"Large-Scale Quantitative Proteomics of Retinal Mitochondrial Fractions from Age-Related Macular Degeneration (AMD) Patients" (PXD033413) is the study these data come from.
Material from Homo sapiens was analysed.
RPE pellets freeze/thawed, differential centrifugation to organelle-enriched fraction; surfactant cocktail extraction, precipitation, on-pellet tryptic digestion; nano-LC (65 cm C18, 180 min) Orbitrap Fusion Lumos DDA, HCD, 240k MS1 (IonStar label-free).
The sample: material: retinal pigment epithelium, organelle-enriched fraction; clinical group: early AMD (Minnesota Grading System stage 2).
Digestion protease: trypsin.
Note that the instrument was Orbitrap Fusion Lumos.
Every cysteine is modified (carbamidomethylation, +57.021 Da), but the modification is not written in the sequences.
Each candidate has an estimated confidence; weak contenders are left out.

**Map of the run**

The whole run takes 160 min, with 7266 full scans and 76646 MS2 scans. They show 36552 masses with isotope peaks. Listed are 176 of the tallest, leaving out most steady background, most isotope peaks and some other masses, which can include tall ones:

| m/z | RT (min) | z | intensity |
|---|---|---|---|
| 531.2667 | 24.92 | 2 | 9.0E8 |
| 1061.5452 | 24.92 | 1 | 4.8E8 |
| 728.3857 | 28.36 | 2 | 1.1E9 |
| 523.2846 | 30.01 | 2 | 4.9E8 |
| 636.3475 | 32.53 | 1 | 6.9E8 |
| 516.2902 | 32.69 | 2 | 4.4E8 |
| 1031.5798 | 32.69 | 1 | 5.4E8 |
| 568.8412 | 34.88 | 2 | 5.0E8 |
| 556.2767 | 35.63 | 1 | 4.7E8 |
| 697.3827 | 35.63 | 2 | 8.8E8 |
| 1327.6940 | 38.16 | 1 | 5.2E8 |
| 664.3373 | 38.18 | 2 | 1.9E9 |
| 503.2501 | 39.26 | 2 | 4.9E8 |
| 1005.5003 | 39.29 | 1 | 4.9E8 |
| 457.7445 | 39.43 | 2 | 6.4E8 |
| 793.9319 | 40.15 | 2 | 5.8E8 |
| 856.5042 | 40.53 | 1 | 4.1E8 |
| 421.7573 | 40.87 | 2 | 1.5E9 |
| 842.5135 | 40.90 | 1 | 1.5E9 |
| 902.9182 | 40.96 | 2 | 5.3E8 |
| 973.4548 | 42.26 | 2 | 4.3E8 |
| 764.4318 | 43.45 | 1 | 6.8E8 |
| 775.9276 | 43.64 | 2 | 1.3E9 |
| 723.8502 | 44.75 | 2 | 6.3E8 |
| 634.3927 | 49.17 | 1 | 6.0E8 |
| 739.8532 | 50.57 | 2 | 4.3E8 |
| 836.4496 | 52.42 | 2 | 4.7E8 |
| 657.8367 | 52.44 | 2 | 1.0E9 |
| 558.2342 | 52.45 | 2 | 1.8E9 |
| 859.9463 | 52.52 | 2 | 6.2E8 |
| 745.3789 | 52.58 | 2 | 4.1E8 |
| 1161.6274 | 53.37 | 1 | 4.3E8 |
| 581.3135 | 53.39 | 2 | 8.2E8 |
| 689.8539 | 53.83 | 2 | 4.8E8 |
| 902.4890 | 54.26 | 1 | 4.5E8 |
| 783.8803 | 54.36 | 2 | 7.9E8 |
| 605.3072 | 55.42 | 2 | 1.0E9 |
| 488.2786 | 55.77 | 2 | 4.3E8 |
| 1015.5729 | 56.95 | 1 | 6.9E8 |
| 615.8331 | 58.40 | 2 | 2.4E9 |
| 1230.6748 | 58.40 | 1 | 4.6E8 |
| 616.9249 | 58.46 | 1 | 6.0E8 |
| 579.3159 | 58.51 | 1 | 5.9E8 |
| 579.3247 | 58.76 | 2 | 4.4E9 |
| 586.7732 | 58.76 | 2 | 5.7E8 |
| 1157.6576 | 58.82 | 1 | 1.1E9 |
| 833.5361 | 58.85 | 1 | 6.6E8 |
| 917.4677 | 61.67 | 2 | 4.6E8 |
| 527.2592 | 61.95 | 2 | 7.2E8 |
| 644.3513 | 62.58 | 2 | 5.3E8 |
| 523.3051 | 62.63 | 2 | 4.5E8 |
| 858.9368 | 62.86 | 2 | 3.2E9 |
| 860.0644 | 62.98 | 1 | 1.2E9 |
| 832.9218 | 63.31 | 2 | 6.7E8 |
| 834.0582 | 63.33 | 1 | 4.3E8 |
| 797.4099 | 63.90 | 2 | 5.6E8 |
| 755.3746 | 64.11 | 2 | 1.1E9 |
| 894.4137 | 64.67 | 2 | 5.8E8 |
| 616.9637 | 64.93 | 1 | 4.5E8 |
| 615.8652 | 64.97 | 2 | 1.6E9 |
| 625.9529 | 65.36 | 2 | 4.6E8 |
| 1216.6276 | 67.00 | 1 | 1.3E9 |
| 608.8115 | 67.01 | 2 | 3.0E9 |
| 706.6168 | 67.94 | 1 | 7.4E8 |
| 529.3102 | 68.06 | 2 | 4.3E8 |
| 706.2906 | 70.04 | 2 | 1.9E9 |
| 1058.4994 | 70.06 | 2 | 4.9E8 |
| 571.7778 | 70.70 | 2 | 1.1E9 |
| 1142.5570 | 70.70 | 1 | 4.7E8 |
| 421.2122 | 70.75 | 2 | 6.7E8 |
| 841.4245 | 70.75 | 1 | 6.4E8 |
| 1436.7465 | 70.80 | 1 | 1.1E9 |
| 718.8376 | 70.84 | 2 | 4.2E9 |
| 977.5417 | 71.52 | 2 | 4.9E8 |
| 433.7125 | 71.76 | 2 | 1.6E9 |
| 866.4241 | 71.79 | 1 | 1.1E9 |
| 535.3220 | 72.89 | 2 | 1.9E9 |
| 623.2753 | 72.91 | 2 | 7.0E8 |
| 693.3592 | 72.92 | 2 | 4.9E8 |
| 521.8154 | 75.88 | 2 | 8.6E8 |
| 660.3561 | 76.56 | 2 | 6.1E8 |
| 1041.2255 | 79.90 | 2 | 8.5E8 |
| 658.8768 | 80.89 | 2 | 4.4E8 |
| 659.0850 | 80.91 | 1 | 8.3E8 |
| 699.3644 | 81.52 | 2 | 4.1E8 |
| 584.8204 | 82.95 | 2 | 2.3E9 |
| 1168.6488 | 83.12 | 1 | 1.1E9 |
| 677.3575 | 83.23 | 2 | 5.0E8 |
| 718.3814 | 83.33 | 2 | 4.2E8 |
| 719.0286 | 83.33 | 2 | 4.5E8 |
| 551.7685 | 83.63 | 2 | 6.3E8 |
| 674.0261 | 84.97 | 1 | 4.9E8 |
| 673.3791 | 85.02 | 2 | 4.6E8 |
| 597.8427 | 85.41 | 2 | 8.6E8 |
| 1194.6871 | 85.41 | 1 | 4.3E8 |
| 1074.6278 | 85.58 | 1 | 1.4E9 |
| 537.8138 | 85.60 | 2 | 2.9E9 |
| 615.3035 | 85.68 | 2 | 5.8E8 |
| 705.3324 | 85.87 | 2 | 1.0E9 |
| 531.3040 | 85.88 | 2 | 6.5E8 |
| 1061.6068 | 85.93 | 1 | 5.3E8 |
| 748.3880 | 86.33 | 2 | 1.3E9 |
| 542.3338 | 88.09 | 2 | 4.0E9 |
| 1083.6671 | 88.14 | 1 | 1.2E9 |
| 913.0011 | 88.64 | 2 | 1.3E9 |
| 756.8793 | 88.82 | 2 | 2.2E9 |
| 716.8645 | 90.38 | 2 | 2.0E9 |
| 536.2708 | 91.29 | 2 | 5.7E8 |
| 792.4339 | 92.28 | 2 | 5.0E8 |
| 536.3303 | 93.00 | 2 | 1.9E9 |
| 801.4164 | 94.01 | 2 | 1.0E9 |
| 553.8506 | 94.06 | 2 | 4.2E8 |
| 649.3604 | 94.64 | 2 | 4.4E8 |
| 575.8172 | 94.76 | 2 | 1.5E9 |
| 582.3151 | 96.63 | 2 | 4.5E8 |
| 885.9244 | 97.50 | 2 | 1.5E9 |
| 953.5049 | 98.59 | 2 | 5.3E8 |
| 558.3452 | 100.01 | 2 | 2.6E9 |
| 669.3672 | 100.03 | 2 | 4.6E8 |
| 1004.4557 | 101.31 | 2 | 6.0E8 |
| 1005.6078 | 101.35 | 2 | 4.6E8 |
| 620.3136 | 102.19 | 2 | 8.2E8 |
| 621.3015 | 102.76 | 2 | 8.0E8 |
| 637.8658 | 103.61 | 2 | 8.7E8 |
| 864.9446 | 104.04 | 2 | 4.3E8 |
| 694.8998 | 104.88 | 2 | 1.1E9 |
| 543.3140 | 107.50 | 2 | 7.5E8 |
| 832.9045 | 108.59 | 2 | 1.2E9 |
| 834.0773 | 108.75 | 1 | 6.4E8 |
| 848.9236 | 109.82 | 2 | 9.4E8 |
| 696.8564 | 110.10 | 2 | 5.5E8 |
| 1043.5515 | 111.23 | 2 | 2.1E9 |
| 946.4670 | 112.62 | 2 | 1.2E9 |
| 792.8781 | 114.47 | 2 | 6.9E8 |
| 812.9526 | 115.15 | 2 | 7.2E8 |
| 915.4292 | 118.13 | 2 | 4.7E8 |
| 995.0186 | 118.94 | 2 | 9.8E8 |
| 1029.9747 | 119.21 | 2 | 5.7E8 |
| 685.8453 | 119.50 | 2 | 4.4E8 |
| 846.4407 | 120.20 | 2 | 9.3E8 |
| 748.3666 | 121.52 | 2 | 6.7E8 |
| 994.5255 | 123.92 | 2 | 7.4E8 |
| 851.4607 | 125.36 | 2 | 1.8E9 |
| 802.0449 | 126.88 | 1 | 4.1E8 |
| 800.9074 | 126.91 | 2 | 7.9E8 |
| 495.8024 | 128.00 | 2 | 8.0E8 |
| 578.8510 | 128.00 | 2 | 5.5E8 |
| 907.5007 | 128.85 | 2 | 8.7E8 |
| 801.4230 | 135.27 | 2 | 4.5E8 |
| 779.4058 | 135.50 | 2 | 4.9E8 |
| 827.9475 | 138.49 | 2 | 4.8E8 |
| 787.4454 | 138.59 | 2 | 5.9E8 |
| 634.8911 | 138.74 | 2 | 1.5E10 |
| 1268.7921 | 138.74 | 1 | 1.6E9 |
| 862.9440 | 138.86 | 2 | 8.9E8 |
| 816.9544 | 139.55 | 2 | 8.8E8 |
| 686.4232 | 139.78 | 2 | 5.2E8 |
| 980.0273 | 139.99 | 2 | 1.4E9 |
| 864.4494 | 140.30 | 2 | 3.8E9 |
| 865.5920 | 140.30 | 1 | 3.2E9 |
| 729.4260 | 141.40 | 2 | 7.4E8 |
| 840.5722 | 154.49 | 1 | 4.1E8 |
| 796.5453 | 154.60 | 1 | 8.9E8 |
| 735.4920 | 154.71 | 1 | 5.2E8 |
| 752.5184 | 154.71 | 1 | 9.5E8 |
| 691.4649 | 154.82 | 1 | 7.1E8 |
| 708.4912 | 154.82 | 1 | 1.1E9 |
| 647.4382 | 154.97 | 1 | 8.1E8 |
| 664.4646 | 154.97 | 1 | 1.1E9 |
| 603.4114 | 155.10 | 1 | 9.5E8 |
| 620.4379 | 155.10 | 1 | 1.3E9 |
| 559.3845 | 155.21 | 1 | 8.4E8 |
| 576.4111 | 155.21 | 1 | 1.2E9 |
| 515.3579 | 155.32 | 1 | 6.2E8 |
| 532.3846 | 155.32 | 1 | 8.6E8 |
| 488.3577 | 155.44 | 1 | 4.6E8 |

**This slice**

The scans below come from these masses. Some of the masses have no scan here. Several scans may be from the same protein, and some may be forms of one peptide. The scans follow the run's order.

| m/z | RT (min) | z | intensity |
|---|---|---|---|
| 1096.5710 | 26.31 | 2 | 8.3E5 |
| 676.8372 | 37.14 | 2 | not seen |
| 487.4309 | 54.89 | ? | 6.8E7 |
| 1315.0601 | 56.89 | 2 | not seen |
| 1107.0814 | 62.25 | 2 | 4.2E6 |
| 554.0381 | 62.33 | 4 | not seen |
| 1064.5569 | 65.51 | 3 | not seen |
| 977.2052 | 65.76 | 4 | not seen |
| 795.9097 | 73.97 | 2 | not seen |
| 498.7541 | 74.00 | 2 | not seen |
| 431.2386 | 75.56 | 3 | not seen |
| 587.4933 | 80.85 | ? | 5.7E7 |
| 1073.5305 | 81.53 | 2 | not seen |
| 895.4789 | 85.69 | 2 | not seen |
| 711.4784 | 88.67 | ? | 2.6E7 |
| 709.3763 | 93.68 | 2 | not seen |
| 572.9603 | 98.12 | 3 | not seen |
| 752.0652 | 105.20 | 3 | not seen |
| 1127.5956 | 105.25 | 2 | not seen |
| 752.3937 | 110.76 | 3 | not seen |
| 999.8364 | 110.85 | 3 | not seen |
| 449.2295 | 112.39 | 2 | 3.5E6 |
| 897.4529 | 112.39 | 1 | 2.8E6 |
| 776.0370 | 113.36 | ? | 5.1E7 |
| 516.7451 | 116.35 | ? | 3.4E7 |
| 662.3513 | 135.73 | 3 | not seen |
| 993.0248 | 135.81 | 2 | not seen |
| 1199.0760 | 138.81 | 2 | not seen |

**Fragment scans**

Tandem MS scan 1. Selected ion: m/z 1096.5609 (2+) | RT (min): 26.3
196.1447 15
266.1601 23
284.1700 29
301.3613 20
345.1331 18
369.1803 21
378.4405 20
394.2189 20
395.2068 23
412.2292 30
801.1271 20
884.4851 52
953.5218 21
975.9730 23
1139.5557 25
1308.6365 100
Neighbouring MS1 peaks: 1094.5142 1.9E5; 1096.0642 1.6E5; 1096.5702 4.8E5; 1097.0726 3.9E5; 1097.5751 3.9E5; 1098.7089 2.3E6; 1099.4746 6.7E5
Best candidate: LKKEEQQPEEEEALVQHK [very likely]
Fragment ions:
- 266.1601: y_2-H2O
- 284.1700: y_2
- 394.2189: y_3-H2O
- 395.2068: y_3-NH3
- 412.2292: y_3
- 884.4851: b_7
- 953.5218: y_8
- 975.9730: y_16^2
- 1308.6365: y_11

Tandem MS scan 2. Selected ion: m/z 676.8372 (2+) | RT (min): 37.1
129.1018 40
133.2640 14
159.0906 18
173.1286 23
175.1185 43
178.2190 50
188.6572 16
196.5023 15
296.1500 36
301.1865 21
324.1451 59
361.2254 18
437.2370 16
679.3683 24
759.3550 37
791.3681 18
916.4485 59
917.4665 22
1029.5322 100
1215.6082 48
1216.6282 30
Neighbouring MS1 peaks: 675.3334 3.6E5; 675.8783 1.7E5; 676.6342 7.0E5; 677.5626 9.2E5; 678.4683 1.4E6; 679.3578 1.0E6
Best candidate: HWLENGAEIQR [very likely]
Fragment ions:
- 159.0906: immonium W
- 175.1185: y_1
- 296.1500: a_2
- 324.1451: b_2
- 916.4485: y_8
- 1029.5322: y_9
- 1215.6082: y_10

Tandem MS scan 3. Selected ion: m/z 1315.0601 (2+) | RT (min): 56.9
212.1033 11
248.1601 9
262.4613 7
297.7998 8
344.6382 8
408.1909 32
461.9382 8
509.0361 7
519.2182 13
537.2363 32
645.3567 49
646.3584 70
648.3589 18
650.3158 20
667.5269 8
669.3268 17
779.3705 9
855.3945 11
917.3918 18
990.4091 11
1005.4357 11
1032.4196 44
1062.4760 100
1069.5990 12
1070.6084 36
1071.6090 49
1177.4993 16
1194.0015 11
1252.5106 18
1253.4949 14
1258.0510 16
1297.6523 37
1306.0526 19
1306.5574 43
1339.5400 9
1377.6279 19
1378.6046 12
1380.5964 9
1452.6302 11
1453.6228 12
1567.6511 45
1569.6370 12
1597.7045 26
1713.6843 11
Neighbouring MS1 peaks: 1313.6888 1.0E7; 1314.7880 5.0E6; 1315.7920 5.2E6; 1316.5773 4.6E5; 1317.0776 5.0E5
Best candidate: DKATFGCHDGYSLDGPEEIECTK [near certain]
Fragment ions:
- 248.1601: y_2
- 408.1909: y_3
- 519.2182: y_4-H2O
- 537.2363: y_4
- 650.3158: y_5
- 779.3705: y_6
- 917.3918: b_8
- 990.4091: b_18^2
- 1032.4196: b_9
- 1062.4760: y_9
- 1177.4993: y_10
- 1252.5106: b_11
- 1306.0526: precursor-H2O^2
- 1306.5574: precursor-NH3^2
- 1339.5400: b_12
- 1377.6279: y_12
- 1452.6302: b_13
- 1453.6228: b_13 M+1
- 1567.6511: b_14
- 1597.7045: y_14

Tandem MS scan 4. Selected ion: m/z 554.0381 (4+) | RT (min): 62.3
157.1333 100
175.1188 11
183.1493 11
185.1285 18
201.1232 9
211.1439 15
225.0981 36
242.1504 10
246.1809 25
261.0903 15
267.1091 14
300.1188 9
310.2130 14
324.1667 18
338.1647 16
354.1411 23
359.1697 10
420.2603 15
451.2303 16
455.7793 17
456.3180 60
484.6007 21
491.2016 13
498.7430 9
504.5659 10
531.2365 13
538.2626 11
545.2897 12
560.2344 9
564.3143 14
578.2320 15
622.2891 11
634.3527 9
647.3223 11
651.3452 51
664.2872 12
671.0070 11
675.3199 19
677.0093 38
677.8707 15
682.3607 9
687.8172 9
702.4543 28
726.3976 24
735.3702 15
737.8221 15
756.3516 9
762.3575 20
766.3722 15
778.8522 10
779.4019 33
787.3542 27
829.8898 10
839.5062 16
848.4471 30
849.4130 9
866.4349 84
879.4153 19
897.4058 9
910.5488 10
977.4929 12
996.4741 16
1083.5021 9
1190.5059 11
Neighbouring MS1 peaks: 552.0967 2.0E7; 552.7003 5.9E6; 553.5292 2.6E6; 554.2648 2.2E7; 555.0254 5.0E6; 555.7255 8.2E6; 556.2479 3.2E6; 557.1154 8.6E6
Best candidate: AISHEHSPSDLEAHFVPLVK [near certain]
Fragment ions:
- 157.1333: a_2
- 183.1493: PL-CO internal
- 185.1285: b_2
- 201.1232: IS internal
- 211.1439: PL internal
- 225.0981: SH internal
- 246.1809: y_2
- 267.1091: HE internal
- 300.1188: PSD internal
- 310.2130: VPL internal
- 338.1647: b_6^2
- 354.1411: SHE internal
- 420.2603: y_7^2
- 451.2303: LEAH internal
- 455.7793: y_8^2
- 456.3180: y_4
- 484.6007: y_13^3
- 491.2016: SHEH internal
- 504.5659: b_14^3
- 531.2365: b_10^2
- 538.2626: b_5
- 634.3527: y_11^2
- 647.3223: a_6
- 675.3199: b_6
- 677.0093: y_18^3
- 677.8707: y_12^2
- 687.8172: b_13^2
- 702.4543: y_6
- 726.3976: y_13^2
- 756.3516: b_14^2
- 762.3575: b_7
- 839.5062: y_7
- 879.4153: b_16^2
- 910.5488: y_8

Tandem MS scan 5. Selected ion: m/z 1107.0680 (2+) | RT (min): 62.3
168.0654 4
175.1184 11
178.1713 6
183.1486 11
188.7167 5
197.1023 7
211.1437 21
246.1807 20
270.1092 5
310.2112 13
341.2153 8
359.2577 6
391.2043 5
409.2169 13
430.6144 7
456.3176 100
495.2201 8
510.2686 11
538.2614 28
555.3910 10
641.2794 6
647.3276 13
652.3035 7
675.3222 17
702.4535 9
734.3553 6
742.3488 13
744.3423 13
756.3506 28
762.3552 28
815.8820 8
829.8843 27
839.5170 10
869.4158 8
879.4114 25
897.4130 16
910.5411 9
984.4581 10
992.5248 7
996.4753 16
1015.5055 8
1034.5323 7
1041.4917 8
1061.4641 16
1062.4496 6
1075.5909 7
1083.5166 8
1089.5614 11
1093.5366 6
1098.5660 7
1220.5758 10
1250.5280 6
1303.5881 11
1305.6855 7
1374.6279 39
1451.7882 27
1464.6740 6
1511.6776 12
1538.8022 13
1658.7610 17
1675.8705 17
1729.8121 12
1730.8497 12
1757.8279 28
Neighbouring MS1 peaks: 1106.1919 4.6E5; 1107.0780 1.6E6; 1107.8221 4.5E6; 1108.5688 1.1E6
Same neutral mass as scan 4, at another charge and at about the same time. The peaks in common include that scan's b_7, b_14^2, b_16^2, y_2, y_4, y_6, y_7 and y_8.
Best candidate: AISHEHSPSDLEAHFVPLVK [near certain]
Fragment ions:
- 183.1486: PL-CO internal
- 211.1437: PL internal
- 246.1807: y_2
- 310.2112: VPL internal
- 391.2043: b_4-H2O
- 409.2169: b_4
- 456.3176: y_4
- 510.2686: a_5
- 538.2614: b_5
- 555.3910: y_5
- 647.3276: a_6
- 652.3035: b_12^2
- 675.3222: b_6
- 702.4535: y_6
- 734.3553: a_7
- 744.3423: b_7-H2O
- 756.3506: b_14^2
- 762.3552: b_7
- 829.8843: b_15^2
- 839.5170: y_7
- 879.4114: b_16^2
- 910.5411: y_8
- 1061.4641: b_10
- 1098.5660: precursor-NH3^2
- 1303.5881: b_12
- 1374.6279: b_13
- 1451.7882: y_13
- 1511.6776: b_14
- 1538.8022: y_14
- 1658.7610: b_15
- 1675.8705: y_15
- 1757.8279: b_16

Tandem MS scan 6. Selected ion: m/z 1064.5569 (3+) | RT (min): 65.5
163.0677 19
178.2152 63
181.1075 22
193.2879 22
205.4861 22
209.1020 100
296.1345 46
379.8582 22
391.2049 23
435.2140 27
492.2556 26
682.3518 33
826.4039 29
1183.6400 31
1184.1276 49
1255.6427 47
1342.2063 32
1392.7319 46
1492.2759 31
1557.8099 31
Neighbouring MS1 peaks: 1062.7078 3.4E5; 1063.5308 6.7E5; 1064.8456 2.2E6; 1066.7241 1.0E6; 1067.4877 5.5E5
Best candidate: AHSLTTAGSPNLAAGTSSPIRPVSSPVLSSSNK [toss-up]
Fragment ions:
- 181.1075: a_2
- 209.1020: b_2
- 296.1345: b_3
- 391.2049: b_4-H2O
- 435.2140: y_4
- 492.2556: b_5-H2O
- 682.3518: b_7
- 826.4039: b_9
- 1183.6400: y_24^2
- 1255.6427: y_26^2
- 1492.2759: y_31^2

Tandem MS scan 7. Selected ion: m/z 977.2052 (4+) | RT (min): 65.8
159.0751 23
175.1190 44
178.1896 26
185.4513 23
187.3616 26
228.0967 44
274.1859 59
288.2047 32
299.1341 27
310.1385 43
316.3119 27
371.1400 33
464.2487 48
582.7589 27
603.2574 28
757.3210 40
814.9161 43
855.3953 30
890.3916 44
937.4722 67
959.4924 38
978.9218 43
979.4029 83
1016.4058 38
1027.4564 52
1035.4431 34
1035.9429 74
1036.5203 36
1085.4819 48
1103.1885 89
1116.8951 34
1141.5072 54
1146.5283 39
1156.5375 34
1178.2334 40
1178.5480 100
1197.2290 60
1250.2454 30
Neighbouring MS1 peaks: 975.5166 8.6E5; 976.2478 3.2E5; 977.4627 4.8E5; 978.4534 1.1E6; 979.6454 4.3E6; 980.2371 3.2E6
Best candidate: ASSAGPEGGGVRPEQPFIVLGQEEYGEHHSSIMHCR [very likely]
Fragment ions:
- 159.0751: b_2
- 175.1190: y_1
- 228.0967: b_3-H2O
- 299.1341: b_4-H2O
- 582.7589: y_9^2
- 603.2574: y_4
- 757.3210: y_12^2
- 890.3916: y_7
- 978.9218: y_16^2
- 1027.4564: y_8
- 1035.4431: y_17^2
- 1035.9429: y_17^2 M+1
- 1141.5072: y_19^2
- 1178.2334: y_31^3
- 1197.2290: y_32^3

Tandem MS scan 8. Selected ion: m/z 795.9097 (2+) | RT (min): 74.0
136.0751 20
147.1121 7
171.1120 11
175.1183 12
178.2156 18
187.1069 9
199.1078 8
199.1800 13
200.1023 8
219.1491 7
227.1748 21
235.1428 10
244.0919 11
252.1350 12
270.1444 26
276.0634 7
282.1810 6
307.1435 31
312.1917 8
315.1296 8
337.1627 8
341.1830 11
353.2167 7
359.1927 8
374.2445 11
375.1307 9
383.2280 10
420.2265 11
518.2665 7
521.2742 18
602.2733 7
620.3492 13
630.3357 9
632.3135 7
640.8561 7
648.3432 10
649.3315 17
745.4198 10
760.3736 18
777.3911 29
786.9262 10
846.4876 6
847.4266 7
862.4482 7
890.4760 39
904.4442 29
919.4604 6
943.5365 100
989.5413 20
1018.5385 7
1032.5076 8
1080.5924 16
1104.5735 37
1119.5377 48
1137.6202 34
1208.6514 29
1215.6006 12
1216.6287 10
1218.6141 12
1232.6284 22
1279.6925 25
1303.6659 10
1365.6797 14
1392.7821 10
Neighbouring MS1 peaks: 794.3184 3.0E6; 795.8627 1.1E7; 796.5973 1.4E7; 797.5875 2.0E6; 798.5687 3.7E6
Best candidate: VSTAQDVIQQTLCK [near certain]
Fragment ions:
- 147.1121: y_1
- 187.1069: b_2
- 270.1444: b_3-H2O
- 307.1435: y_2
- 315.1296: AQD internal
- 341.1830: b_4-H2O
- 359.1927: b_4
- 420.2265: y_3
- 521.2742: y_4
- 602.2733: b_6
- 632.3135: y_5-NH3
- 649.3315: y_5
- 760.3736: y_6-NH3
- 777.3911: y_6
- 890.4760: y_7
- 989.5413: y_8
- 1104.5735: y_9
- 1215.6006: y_10-NH3
- 1232.6284: y_10
- 1303.6659: y_11
Looks chimeric with: TPIAAGHPSMNLLLR/2 at m/z 795.94, with y_1 175.1183, b_2 199.1078, b_3 312.1917, b_4 383.2280, b_7 648.3432, y_7 846.4876, y_8 943.5365, y_9 1080.5924, y_10 1137.6202, y_11 1208.6514, y_12 1279.6925, y_13 1392.7821

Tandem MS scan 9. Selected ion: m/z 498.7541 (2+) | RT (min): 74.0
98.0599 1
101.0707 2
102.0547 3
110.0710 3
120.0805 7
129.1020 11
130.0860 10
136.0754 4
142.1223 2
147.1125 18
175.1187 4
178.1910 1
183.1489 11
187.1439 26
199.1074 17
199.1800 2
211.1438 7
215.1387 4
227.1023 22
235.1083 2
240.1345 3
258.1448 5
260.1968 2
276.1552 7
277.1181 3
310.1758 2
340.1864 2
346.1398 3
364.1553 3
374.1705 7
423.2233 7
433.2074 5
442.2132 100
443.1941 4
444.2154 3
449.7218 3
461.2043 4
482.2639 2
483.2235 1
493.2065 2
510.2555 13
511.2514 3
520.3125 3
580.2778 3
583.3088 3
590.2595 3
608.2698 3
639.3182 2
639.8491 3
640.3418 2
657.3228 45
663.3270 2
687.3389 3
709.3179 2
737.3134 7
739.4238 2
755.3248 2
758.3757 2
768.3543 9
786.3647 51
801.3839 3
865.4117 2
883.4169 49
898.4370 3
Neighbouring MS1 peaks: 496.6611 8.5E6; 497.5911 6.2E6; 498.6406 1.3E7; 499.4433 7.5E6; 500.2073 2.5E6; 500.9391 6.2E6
Best candidate: LPEFSFEK [near certain]
Fragment ions:
- 102.0547: immonium E
- 120.0805: immonium F
- 129.1020: y_1-H2O
- 130.0860: y_1-NH3
- 147.1125: y_1
- 183.1489: a_2
- 199.1074: PE-CO internal
- 211.1438: b_2
- 227.1023: PE internal
- 235.1083: FS internal
- 258.1448: y_2-H2O
- 276.1552: y_2
- 277.1181: EF internal
- 340.1864: b_3
- 374.1705: PEF internal
- 423.2233: y_3
- 433.2074: y_7-H2O^2
- 442.2132: y_7^2
- 461.2043: PEFS internal
- 510.2555: y_4
- 608.2698: PEFSF internal
- 639.3182: y_5-H2O
- 657.3228: y_5
- 737.3134: PEFSFE internal
- 768.3543: y_6-H2O
- 786.3647: y_6
- 865.4117: y_7-H2O
- 883.4169: y_7

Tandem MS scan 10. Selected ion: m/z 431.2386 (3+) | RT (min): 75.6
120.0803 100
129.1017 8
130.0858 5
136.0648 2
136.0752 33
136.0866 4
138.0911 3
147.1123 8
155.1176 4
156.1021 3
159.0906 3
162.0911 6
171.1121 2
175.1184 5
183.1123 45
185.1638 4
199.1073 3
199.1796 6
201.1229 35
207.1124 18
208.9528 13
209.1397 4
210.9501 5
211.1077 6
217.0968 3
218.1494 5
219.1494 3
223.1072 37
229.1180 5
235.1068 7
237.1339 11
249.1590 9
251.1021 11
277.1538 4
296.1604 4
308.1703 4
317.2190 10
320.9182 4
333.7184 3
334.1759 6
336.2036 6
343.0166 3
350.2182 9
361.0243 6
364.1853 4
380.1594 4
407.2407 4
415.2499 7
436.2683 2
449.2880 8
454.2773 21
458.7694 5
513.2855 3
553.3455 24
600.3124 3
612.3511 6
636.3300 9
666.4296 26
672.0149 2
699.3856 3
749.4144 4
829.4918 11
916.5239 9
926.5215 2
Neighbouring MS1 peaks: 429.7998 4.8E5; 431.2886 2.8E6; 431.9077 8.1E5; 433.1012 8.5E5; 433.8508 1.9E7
Best candidate: EVFSYLVHVAK [near certain]
Fragment ions:
- 120.0803: immonium F
- 129.1017: y_1-H2O
- 130.0858: y_1-NH3
- 136.0752: immonium Y
- 147.1123: y_1
- 171.1121: VA internal
- 201.1229: a_2
- 207.1124: FS-CO internal
- 209.1397: VH-CO internal
- 211.1077: b_2-H2O
- 217.0968: FS-H2O internal
- 218.1494: y_2
- 223.1072: SY-CO internal
- 229.1180: b_2
- 235.1068: FS internal
- 237.1339: VH internal
- 249.1590: YL-CO internal
- 251.1021: SY internal
- 277.1538: YL internal
- 308.1703: HVA internal
- 317.2190: y_3
- 333.7184: y_6^2
- 334.1759: VFS internal
- 336.2036: VHV internal
- 350.2182: LVH internal
- 364.1853: SYL internal
- 407.2407: VHVA internal
- 415.2499: y_7^2
- 436.2683: y_4-H2O
- 449.2880: LVHV internal
- 454.2773: y_4
- 458.7694: y_8^2
- 513.2855: YLVH internal
- 553.3455: y_5
- 666.4296: y_6
- 829.4918: y_7
- 916.5239: y_8

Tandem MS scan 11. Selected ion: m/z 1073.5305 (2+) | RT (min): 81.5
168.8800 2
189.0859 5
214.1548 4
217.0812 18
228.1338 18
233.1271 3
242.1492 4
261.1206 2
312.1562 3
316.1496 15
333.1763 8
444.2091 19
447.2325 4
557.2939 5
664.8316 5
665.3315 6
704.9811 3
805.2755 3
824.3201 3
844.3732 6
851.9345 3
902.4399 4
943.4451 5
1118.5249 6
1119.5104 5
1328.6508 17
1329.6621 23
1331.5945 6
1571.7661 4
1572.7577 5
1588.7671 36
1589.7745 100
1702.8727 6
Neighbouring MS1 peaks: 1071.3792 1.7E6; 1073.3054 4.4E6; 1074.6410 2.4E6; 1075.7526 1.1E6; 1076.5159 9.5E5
Best candidate: SEVQIPYPLSENNQVQSGR picked at isotope +1 [very likely]
Fragment ions:
- 189.0859: a_2
- 217.0812: b_2
- 316.1496: b_3
- 444.2091: b_4
- 447.2325: y_4
- 557.2939: b_5
- 664.8316: y_12^2
- 665.3315: y_12^2 M+1
- 902.4399: y_8
- 1118.5249: y_10
- 1328.6508: y_12
- 1329.6621: y_12 M+1
- 1571.7661: y_14-NH3
- 1572.7577: y_14-NH3 M+1
- 1588.7671: y_14
- 1589.7745: y_14 M+1

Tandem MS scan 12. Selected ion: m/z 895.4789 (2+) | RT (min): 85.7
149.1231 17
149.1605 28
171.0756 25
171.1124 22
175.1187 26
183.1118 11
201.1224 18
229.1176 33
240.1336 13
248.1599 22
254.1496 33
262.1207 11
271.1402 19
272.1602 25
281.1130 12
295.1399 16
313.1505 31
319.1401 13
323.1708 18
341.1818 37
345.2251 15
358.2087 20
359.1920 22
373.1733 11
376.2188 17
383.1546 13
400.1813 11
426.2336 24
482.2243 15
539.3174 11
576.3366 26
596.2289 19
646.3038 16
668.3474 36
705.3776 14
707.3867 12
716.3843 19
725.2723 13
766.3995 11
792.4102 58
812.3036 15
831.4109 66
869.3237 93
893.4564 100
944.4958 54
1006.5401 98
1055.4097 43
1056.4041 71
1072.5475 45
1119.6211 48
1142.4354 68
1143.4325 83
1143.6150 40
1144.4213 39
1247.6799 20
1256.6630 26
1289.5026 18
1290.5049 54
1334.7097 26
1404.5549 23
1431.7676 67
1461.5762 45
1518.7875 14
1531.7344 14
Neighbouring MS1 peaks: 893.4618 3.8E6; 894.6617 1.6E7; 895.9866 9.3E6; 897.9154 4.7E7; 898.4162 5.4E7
Best candidate: GLTSPSQLLTSESIQTK [near certain]
Fragment ions:
- 171.1124: b_2
- 248.1599: y_2
- 254.1496: b_3-H2O
- 272.1602: b_3
- 295.1399: PSQ-H2O internal
- 313.1505: PSQ internal
- 341.1818: b_4-H2O
- 358.2087: y_3-H2O
- 359.1920: b_4
- 373.1733: TSPS internal
- 376.2188: y_3
- 400.1813: SPSQ internal
- 426.2336: PSQL internal
- 539.3174: PSQLL internal
- 576.3366: y_5
- 705.3776: y_6
- 707.3867: y_13-H2O^2
- 716.3843: y_13^2
- 792.4102: y_7
- 893.4564: y_8
- 1006.5401: y_9
- 1119.6211: y_10
- 1247.6799: y_11
- 1334.7097: y_12
- 1431.7676: y_13
- 1518.7875: y_14
Looks chimeric with: LDVGNFSWGSECCTR/2 at m/z 894.38, with y_1 175.1187, b_2 229.1176, y_4 596.2289, y_5 725.2723, y_6 812.3036, y_7 869.3237, y_9 1142.4354, y_10 1289.5026

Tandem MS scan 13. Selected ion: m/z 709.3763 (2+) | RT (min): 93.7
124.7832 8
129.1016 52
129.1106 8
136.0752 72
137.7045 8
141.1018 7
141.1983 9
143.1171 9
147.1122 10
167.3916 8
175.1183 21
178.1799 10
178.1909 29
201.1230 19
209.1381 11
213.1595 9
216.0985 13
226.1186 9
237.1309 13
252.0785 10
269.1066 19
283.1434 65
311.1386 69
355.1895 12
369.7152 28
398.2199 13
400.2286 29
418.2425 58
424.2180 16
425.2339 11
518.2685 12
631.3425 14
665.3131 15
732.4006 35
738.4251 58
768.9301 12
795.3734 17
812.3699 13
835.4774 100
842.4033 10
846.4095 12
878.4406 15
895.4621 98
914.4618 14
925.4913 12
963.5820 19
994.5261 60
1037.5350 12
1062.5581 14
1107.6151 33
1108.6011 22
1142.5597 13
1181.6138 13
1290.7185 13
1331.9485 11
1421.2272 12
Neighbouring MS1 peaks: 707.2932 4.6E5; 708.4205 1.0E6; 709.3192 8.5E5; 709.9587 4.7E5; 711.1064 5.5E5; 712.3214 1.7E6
Best candidate: FYLVYTIQTNR [near certain]
Fragment ions:
- 136.0752: immonium Y
- 175.1183: y_1
- 283.1434: a_2
- 311.1386: b_2
- 424.2180: b_3
- 518.2685: y_4
- 631.3425: y_5
- 732.4006: y_6
- 878.4406: y_7-NH3
- 895.4621: y_7
- 994.5261: y_8
- 1107.6151: y_9

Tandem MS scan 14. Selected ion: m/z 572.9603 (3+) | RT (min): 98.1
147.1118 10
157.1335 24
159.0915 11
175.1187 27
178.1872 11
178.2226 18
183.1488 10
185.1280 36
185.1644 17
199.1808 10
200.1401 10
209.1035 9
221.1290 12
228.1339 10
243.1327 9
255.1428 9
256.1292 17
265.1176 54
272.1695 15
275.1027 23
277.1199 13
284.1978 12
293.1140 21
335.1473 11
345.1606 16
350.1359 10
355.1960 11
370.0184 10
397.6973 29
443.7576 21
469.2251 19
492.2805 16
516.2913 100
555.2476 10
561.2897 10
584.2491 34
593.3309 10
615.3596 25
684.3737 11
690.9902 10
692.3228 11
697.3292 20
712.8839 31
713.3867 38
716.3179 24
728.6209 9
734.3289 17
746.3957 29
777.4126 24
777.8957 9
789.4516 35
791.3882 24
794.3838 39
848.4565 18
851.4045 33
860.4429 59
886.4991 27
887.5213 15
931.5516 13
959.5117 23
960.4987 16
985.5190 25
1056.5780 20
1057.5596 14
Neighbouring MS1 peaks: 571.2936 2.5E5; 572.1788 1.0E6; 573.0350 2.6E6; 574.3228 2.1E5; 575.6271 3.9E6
Best candidate: YEGPTLAHAVELFGGR [very likely]
Fragment ions:
- 175.1187: y_1
- 256.1292: GPT internal
- 265.1176: a_2
- 275.1027: b_2-H2O
- 293.1140: b_2
- 350.1359: b_3
- 684.3737: y_13^2
- 712.8839: y_14^2
- 713.3867: y_14^2 M+1
- 777.4126: y_7
- 848.4565: y_8
- 851.4045: b_8-H2O
- 985.5190: y_9
- 1056.5780: y_10

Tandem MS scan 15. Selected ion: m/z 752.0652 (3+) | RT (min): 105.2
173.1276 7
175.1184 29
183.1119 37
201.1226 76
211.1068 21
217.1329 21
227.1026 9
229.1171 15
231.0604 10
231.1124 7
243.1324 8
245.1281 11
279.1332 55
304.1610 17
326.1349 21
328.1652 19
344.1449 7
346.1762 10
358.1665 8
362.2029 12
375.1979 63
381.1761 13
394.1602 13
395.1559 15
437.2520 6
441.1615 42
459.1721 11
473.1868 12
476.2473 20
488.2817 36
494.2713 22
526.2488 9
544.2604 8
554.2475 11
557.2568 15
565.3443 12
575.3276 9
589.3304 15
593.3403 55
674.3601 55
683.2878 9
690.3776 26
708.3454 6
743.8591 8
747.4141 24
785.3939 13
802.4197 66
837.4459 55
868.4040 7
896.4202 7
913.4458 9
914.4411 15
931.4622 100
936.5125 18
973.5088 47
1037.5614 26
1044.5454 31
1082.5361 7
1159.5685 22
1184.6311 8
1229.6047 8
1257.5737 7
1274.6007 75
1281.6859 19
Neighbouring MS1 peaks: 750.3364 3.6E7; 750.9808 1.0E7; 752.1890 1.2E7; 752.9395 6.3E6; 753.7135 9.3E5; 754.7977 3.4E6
Best candidate: VTVHGVPGPEPFTVFTINGGTK [near certain]
Fragment ions:
- 173.1276: a_2
- 183.1119: b_2-H2O
- 201.1226: b_2
- 328.1652: PFT-H2O internal
- 346.1762: PFT internal
- 362.2029: y_4
- 381.1761: PGPE internal
- 437.2520: b_4
- 476.2473: y_5
- 494.2713: b_5
- 565.3443: a_6
- 575.3276: b_6-H2O
- 589.3304: y_6
- 593.3403: b_6
- 690.3776: y_7
- 747.4141: b_8
- 837.4459: y_8
- 936.5125: y_9
- 973.5088: b_10
- 1037.5614: y_10
- 1184.6311: y_11
- 1281.6859: y_12
Looks chimeric with: EVDDLEQWIAER/2 at m/z 751.86, with y_1 175.1184, b_2 229.1171, y_2 304.1610, b_3 344.1449, y_3 375.1979, b_4 459.1721, y_4 488.2817, y_5 674.3601, y_6 802.4197, y_7 931.4622, y_8 1044.5454, y_9 1159.5685, y_10 1274.6007

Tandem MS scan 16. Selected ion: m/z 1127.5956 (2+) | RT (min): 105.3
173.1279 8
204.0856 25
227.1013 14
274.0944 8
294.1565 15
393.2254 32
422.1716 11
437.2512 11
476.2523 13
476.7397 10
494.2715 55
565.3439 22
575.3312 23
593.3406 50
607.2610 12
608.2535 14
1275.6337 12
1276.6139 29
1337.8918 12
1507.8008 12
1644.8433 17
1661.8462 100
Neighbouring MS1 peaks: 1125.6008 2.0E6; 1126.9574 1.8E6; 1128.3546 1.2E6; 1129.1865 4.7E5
Same neutral mass as scan 15, at another charge and at about the same time. The peaks in common include scan 15's b_4, b_5, b_6 and y_5.
Best candidate: VTVHGVPGPEPFTVFTINGGTK [toss-up]
Fragment ions:
- 173.1279: a_2
- 227.1013: PE internal
- 294.1565: VHG internal
- 393.2254: VHGV internal
- 437.2512: b_4
- 476.2523: y_5
- 494.2715: b_5
- 565.3439: a_6
- 575.3312: b_6-H2O
- 593.3406: b_6
- 1507.8008: y_14
- 1644.8433: y_16-NH3
- 1661.8462: y_16

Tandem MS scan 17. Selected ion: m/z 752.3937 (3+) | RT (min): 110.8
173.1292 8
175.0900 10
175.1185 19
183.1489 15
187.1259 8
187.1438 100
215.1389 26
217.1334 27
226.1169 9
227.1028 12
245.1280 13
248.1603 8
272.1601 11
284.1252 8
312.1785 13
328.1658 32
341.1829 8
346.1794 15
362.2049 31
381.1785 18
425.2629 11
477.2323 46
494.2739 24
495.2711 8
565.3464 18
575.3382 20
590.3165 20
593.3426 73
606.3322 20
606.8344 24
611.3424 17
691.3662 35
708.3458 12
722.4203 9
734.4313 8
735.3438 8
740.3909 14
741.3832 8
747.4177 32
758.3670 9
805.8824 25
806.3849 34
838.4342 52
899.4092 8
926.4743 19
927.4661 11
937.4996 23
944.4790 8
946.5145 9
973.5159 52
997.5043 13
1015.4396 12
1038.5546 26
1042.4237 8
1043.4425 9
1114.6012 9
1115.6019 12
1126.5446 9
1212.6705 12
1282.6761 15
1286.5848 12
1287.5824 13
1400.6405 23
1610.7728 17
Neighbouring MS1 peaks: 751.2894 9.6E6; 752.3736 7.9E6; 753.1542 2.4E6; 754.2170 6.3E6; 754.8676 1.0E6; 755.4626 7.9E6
Relative to scan 15, the neutral mass is about 0.99 Da heavier. Recurring here: scan 15's b_5, b_6, b_8, b_10 and y_4. Moved by the same mass: that scan's y_5 to 477.2323, y_6 to 590.3165, y_7 to 691.3662, y_8 to 838.4342, y_9 to 937.4996.
Best candidate: VTVHGVPGPEPFTVFTIN(deam)GGTK [near certain]
Fragment ions:
- 173.1292: a_2
- 248.1603: y_2
- 284.1252: GPE internal
- 328.1658: PFT-H2O internal
- 346.1794: PFT internal
- 362.2049: y_4
- 381.1785: PGPE internal
- 477.2323: y_5
- 494.2739: b_5
- 565.3464: a_6
- 575.3382: b_6-H2O
- 590.3165: y_6
- 593.3426: b_6
- 691.3662: y_7
- 747.4177: b_8
- 838.4342: y_8
- 937.4996: y_9
- 973.5159: b_10
- 1038.5546: y_10
- 1282.6761: y_12

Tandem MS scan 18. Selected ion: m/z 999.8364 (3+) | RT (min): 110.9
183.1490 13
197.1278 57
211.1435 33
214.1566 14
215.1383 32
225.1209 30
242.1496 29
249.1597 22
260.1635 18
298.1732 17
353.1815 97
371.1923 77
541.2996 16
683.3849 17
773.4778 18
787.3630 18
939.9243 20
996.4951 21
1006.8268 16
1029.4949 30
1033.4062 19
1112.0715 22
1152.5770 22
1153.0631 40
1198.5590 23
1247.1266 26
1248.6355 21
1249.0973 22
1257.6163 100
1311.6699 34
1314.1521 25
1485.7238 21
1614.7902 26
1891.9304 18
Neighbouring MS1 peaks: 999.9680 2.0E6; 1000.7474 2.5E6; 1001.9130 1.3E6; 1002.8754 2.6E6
Best candidate: ELQLPLSYYYIESSHNTYLTGHQLK [very likely]
Fragment ions:
- 183.1490: LP-CO internal
- 211.1435: LP internal
- 214.1566: LQ-CO internal
- 215.1383: a_2
- 225.1209: b_2-H2O
- 242.1496: LQ internal
- 298.1732: PLS internal
- 353.1815: b_3-H2O
- 371.1923: b_3
- 683.3849: y_6
- 787.3630: PLSYYY internal
- 1248.6355: y_21-H2O^2
- 1249.0973: y_21-NH3^2
- 1257.6163: y_21^2
- 1311.6699: y_11
- 1314.1521: y_22^2
- 1485.7238: y_13
- 1614.7902: y_14

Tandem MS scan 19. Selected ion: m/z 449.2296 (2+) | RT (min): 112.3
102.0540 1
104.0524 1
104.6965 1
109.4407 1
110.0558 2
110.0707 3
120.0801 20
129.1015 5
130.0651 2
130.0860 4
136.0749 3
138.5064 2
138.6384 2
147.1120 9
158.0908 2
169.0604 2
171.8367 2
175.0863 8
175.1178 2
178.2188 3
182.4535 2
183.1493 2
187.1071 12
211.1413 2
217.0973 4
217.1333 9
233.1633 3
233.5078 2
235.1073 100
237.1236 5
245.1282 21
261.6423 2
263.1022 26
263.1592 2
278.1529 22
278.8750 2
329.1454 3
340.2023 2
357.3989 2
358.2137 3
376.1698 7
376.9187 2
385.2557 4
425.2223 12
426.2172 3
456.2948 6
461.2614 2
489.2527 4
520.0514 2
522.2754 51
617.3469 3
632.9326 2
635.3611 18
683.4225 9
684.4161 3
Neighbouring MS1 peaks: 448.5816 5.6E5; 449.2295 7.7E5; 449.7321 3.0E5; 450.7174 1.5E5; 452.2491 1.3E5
Best candidate: DFLPFMK [near certain]
Fragment ions:
- 104.0524: immonium M
- 120.0801: immonium F
- 129.1015: y_1-H2O
- 130.0860: y_1-NH3
- 147.1120: y_1
- 217.1333: PF-CO internal
- 235.1073: a_2
- 245.1282: PF internal
- 261.6423: y_4^2
- 263.1022: b_2
- 278.1529: y_2
- 358.2137: FLP internal
- 376.1698: PFM internal
- 425.2223: y_3
- 489.2527: LPFM internal
- 522.2754: y_4
- 635.3611: y_5

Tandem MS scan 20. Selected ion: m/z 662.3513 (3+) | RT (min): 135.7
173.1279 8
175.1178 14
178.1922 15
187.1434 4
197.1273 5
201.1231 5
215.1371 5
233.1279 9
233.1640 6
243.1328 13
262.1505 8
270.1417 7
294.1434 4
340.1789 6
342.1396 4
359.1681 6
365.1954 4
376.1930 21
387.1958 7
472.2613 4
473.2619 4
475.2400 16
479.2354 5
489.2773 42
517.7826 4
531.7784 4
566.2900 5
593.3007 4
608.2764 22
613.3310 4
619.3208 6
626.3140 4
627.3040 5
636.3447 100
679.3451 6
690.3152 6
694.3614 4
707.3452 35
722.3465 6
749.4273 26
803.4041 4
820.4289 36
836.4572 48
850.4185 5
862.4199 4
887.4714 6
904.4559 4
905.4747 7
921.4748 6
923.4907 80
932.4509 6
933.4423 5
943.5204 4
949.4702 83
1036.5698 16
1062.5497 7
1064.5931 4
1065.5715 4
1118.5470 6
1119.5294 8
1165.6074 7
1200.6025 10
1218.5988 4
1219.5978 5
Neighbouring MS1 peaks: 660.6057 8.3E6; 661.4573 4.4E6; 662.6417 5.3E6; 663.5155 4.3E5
Best candidate: NLHNEVLEISSLFINSR [near certain]
Fragment ions:
- 173.1279: IS-CO internal
- 175.1178: y_1
- 201.1231: IS internal
- 215.1371: LE-CO internal
- 243.1328: LE internal
- 262.1505: y_2
- 359.1681: y_3-NH3
- 365.1954: b_3
- 376.1930: y_3
- 475.2400: b_8^2
- 479.2354: b_4
- 489.2773: y_4
- 531.7784: b_9^2
- 566.2900: b_10-H2O^2
- 608.2764: b_5
- 619.3208: y_5-NH3
- 636.3447: y_5
- 679.3451: a_6
- 690.3152: b_6-NH3
- 707.3452: b_6
- 749.4273: y_6
- 803.4041: b_7-NH3
- 820.4289: b_7
- 836.4572: y_7
- 905.4747: y_8-H2O
- 921.4748: a_8
- 923.4907: y_8
- 932.4509: b_8-NH3
- 949.4702: b_8
- 1036.5698: y_9
- 1062.5497: b_9
- 1165.6074: y_10
- 1218.5988: b_11-H2O
- 1219.5978: b_11-NH3

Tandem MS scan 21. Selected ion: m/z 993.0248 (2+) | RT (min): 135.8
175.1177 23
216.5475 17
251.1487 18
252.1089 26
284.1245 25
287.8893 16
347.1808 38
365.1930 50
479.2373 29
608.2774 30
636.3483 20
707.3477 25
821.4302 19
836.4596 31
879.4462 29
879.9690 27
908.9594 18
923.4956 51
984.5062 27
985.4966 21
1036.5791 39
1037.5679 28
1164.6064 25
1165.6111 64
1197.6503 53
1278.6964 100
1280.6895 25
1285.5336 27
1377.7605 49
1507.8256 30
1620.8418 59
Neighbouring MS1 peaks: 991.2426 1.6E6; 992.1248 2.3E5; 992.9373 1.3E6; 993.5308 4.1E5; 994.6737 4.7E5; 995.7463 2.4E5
The same neutral mass as scan 20, at another charge and at about the same time. Recurring here: scan 20's b_5, b_6, y_1, y_5, y_7, y_8, y_9 and y_10.
Best candidate: NLHNEVLEISSLFINSR [near certain]
Fragment ions:
- 175.1177: y_1
- 251.1487: LH internal
- 252.1089: HN internal
- 347.1808: b_3-H2O
- 365.1930: b_3
- 479.2373: b_4
- 608.2774: b_5
- 636.3483: y_5
- 707.3477: b_6
- 836.4596: y_7
- 879.4462: y_15^2
- 923.4956: y_8
- 984.5062: precursor-NH3^2
- 1036.5791: y_9
- 1165.6111: y_10
- 1278.6964: y_11
- 1377.7605: y_12
- 1620.8418: y_14

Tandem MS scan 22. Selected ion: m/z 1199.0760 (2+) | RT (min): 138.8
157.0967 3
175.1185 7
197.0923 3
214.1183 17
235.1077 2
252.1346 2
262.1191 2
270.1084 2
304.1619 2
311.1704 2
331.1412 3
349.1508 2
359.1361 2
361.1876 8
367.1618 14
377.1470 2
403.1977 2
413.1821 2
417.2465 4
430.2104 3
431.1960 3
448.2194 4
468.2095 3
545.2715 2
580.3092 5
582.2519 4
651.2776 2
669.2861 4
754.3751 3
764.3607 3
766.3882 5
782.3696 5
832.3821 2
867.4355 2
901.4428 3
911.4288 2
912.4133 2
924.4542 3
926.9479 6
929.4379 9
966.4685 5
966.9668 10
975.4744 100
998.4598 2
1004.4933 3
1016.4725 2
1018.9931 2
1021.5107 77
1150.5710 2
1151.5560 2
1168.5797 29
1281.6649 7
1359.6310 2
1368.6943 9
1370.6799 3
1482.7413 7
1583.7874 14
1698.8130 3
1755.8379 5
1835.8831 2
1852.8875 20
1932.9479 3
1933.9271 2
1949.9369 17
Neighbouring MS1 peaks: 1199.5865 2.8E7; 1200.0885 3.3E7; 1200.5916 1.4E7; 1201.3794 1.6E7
Best candidate: VNFSPPGDTNSLFPGTWYLER [near certain]
Fragment ions:
- 175.1185: y_1
- 197.0923: b_2-NH3
- 214.1183: b_2
- 235.1077: FS internal
- 252.1346: PPG internal
- 262.1191: NF internal
- 270.1084: PGD internal
- 304.1619: y_2
- 331.1412: NFS-H2O internal
- 349.1508: NFS internal
- 361.1876: b_3
- 367.1618: PPGD internal
- 403.1977: FPGT internal
- 417.2465: y_3
- 430.2104: b_4-H2O
- 431.1960: b_4-NH3
- 448.2194: b_4
- 468.2095: PPGDT internal
- 545.2715: b_5
- 580.3092: y_4
- 582.2519: PPGDTN internal
- 766.3882: y_5
- 867.4355: y_6
- 924.4542: y_7
- 926.9479: y_16^2
- 966.4685: y_17-H2O^2
- 966.9668: y_17-NH3^2
- 975.4744: y_17^2
- 1004.4933: y_8-NH3
- 1018.9931: y_18^2
- 1021.5107: y_8
- 1150.5710: y_9-H2O
- 1151.5560: y_9-NH3
- 1168.5797: y_9
- 1281.6649: y_10
- 1359.6310: b_13-NH3
- 1368.6943: y_11
- 1482.7413: y_12
- 1583.7874: y_13
- 1698.8130: y_14
- 1755.8379: y_15
- 1852.8875: y_16
- 1949.9369: y_17

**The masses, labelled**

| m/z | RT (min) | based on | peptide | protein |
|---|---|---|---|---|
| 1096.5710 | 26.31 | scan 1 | LKKEEQQPEEEEALVQHK | WDR91 |
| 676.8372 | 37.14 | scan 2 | HWLENGAEIQR | ASPA |
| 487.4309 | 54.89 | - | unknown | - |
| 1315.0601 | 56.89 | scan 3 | DKATFGCHDGYSLDGPEEIECTK | APOH |
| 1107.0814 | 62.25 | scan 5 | AISHEHSPSDLEAHFVPLVK | PPP2R1A |
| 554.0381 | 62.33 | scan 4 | AISHEHSPSDLEAHFVPLVK | PPP2R1A |
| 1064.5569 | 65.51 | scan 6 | AHSLTTAGSPNLAAGTSSPIRPVSSPVLSSSNK (uncertain) | PLCE1, if the peptide is right |
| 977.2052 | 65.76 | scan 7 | ASSAGPEGGGVRPEQPFIVLGQEEYGEHHSSIMHCR | WDR91 |
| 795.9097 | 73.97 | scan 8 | VSTAQDVIQQTLCK | PLCE1 |
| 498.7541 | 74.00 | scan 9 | LPEFSFEK | LNPK |
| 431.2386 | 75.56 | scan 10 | EVFSYLVHVAK | PLCE1 |
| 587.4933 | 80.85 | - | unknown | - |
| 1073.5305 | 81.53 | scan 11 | SEVQIPYPLSENNQVQSGR picked at isotope +1 | SQLE |
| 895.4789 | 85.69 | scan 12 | GLTSPSQLLTSESIQTK | PLCE1 |
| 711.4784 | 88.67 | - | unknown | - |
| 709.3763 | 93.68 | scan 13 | FYLVYTIQTNR | WDR91 |
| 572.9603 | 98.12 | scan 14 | YEGPTLAHAVELFGGR | PLCE1 |
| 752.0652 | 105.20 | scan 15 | VTVHGVPGPEPFTVFTINGGTK | PLCE1 |
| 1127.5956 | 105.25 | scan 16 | VTVHGVPGPEPFTVFTINGGTK (uncertain) | PLCE1, if the peptide is right |
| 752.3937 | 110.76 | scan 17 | VTVHGVPGPEPFTVFTIN(deam)GGTK | PLCE1 |
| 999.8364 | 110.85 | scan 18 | ELQLPLSYYYIESSHNTYLTGHQLK | PLCE1 |
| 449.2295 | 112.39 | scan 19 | DFLPFMK | SLCO1A2 |
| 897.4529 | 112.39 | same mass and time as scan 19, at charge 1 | DFLPFMK | SLCO1A2 |
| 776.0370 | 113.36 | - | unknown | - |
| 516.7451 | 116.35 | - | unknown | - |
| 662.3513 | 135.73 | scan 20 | NLHNEVLEISSLFINSR | PLCE1 |
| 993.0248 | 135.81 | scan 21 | NLHNEVLEISSLFINSR | PLCE1 |
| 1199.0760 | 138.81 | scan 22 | VNFSPPGDTNSLFPGTWYLER | HMGCS2 |

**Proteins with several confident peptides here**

- Scans 1, 7 and 13: 3 peptides of WD repeat-containing protein 91 (WDR91, A4D1P6). These scans cover residues 94-104, 209-226 and 380-415 of its 747 residues.
- Scans 8, 10, 12, 14, 15, 17, 18, 20 and 21: 7 peptides of 1-phosphatidylinositol 4,5-bisphosphate phosphodiesterase epsilon-1 (PLCE1, Q9P212). These scans cover residues 623-633, 1037-1052, 1393-1417, 1970-1986, 2016-2037, 2158-2171 and 2268-2284 of its 2302 residues. Scans 6 and 16 may belong here too.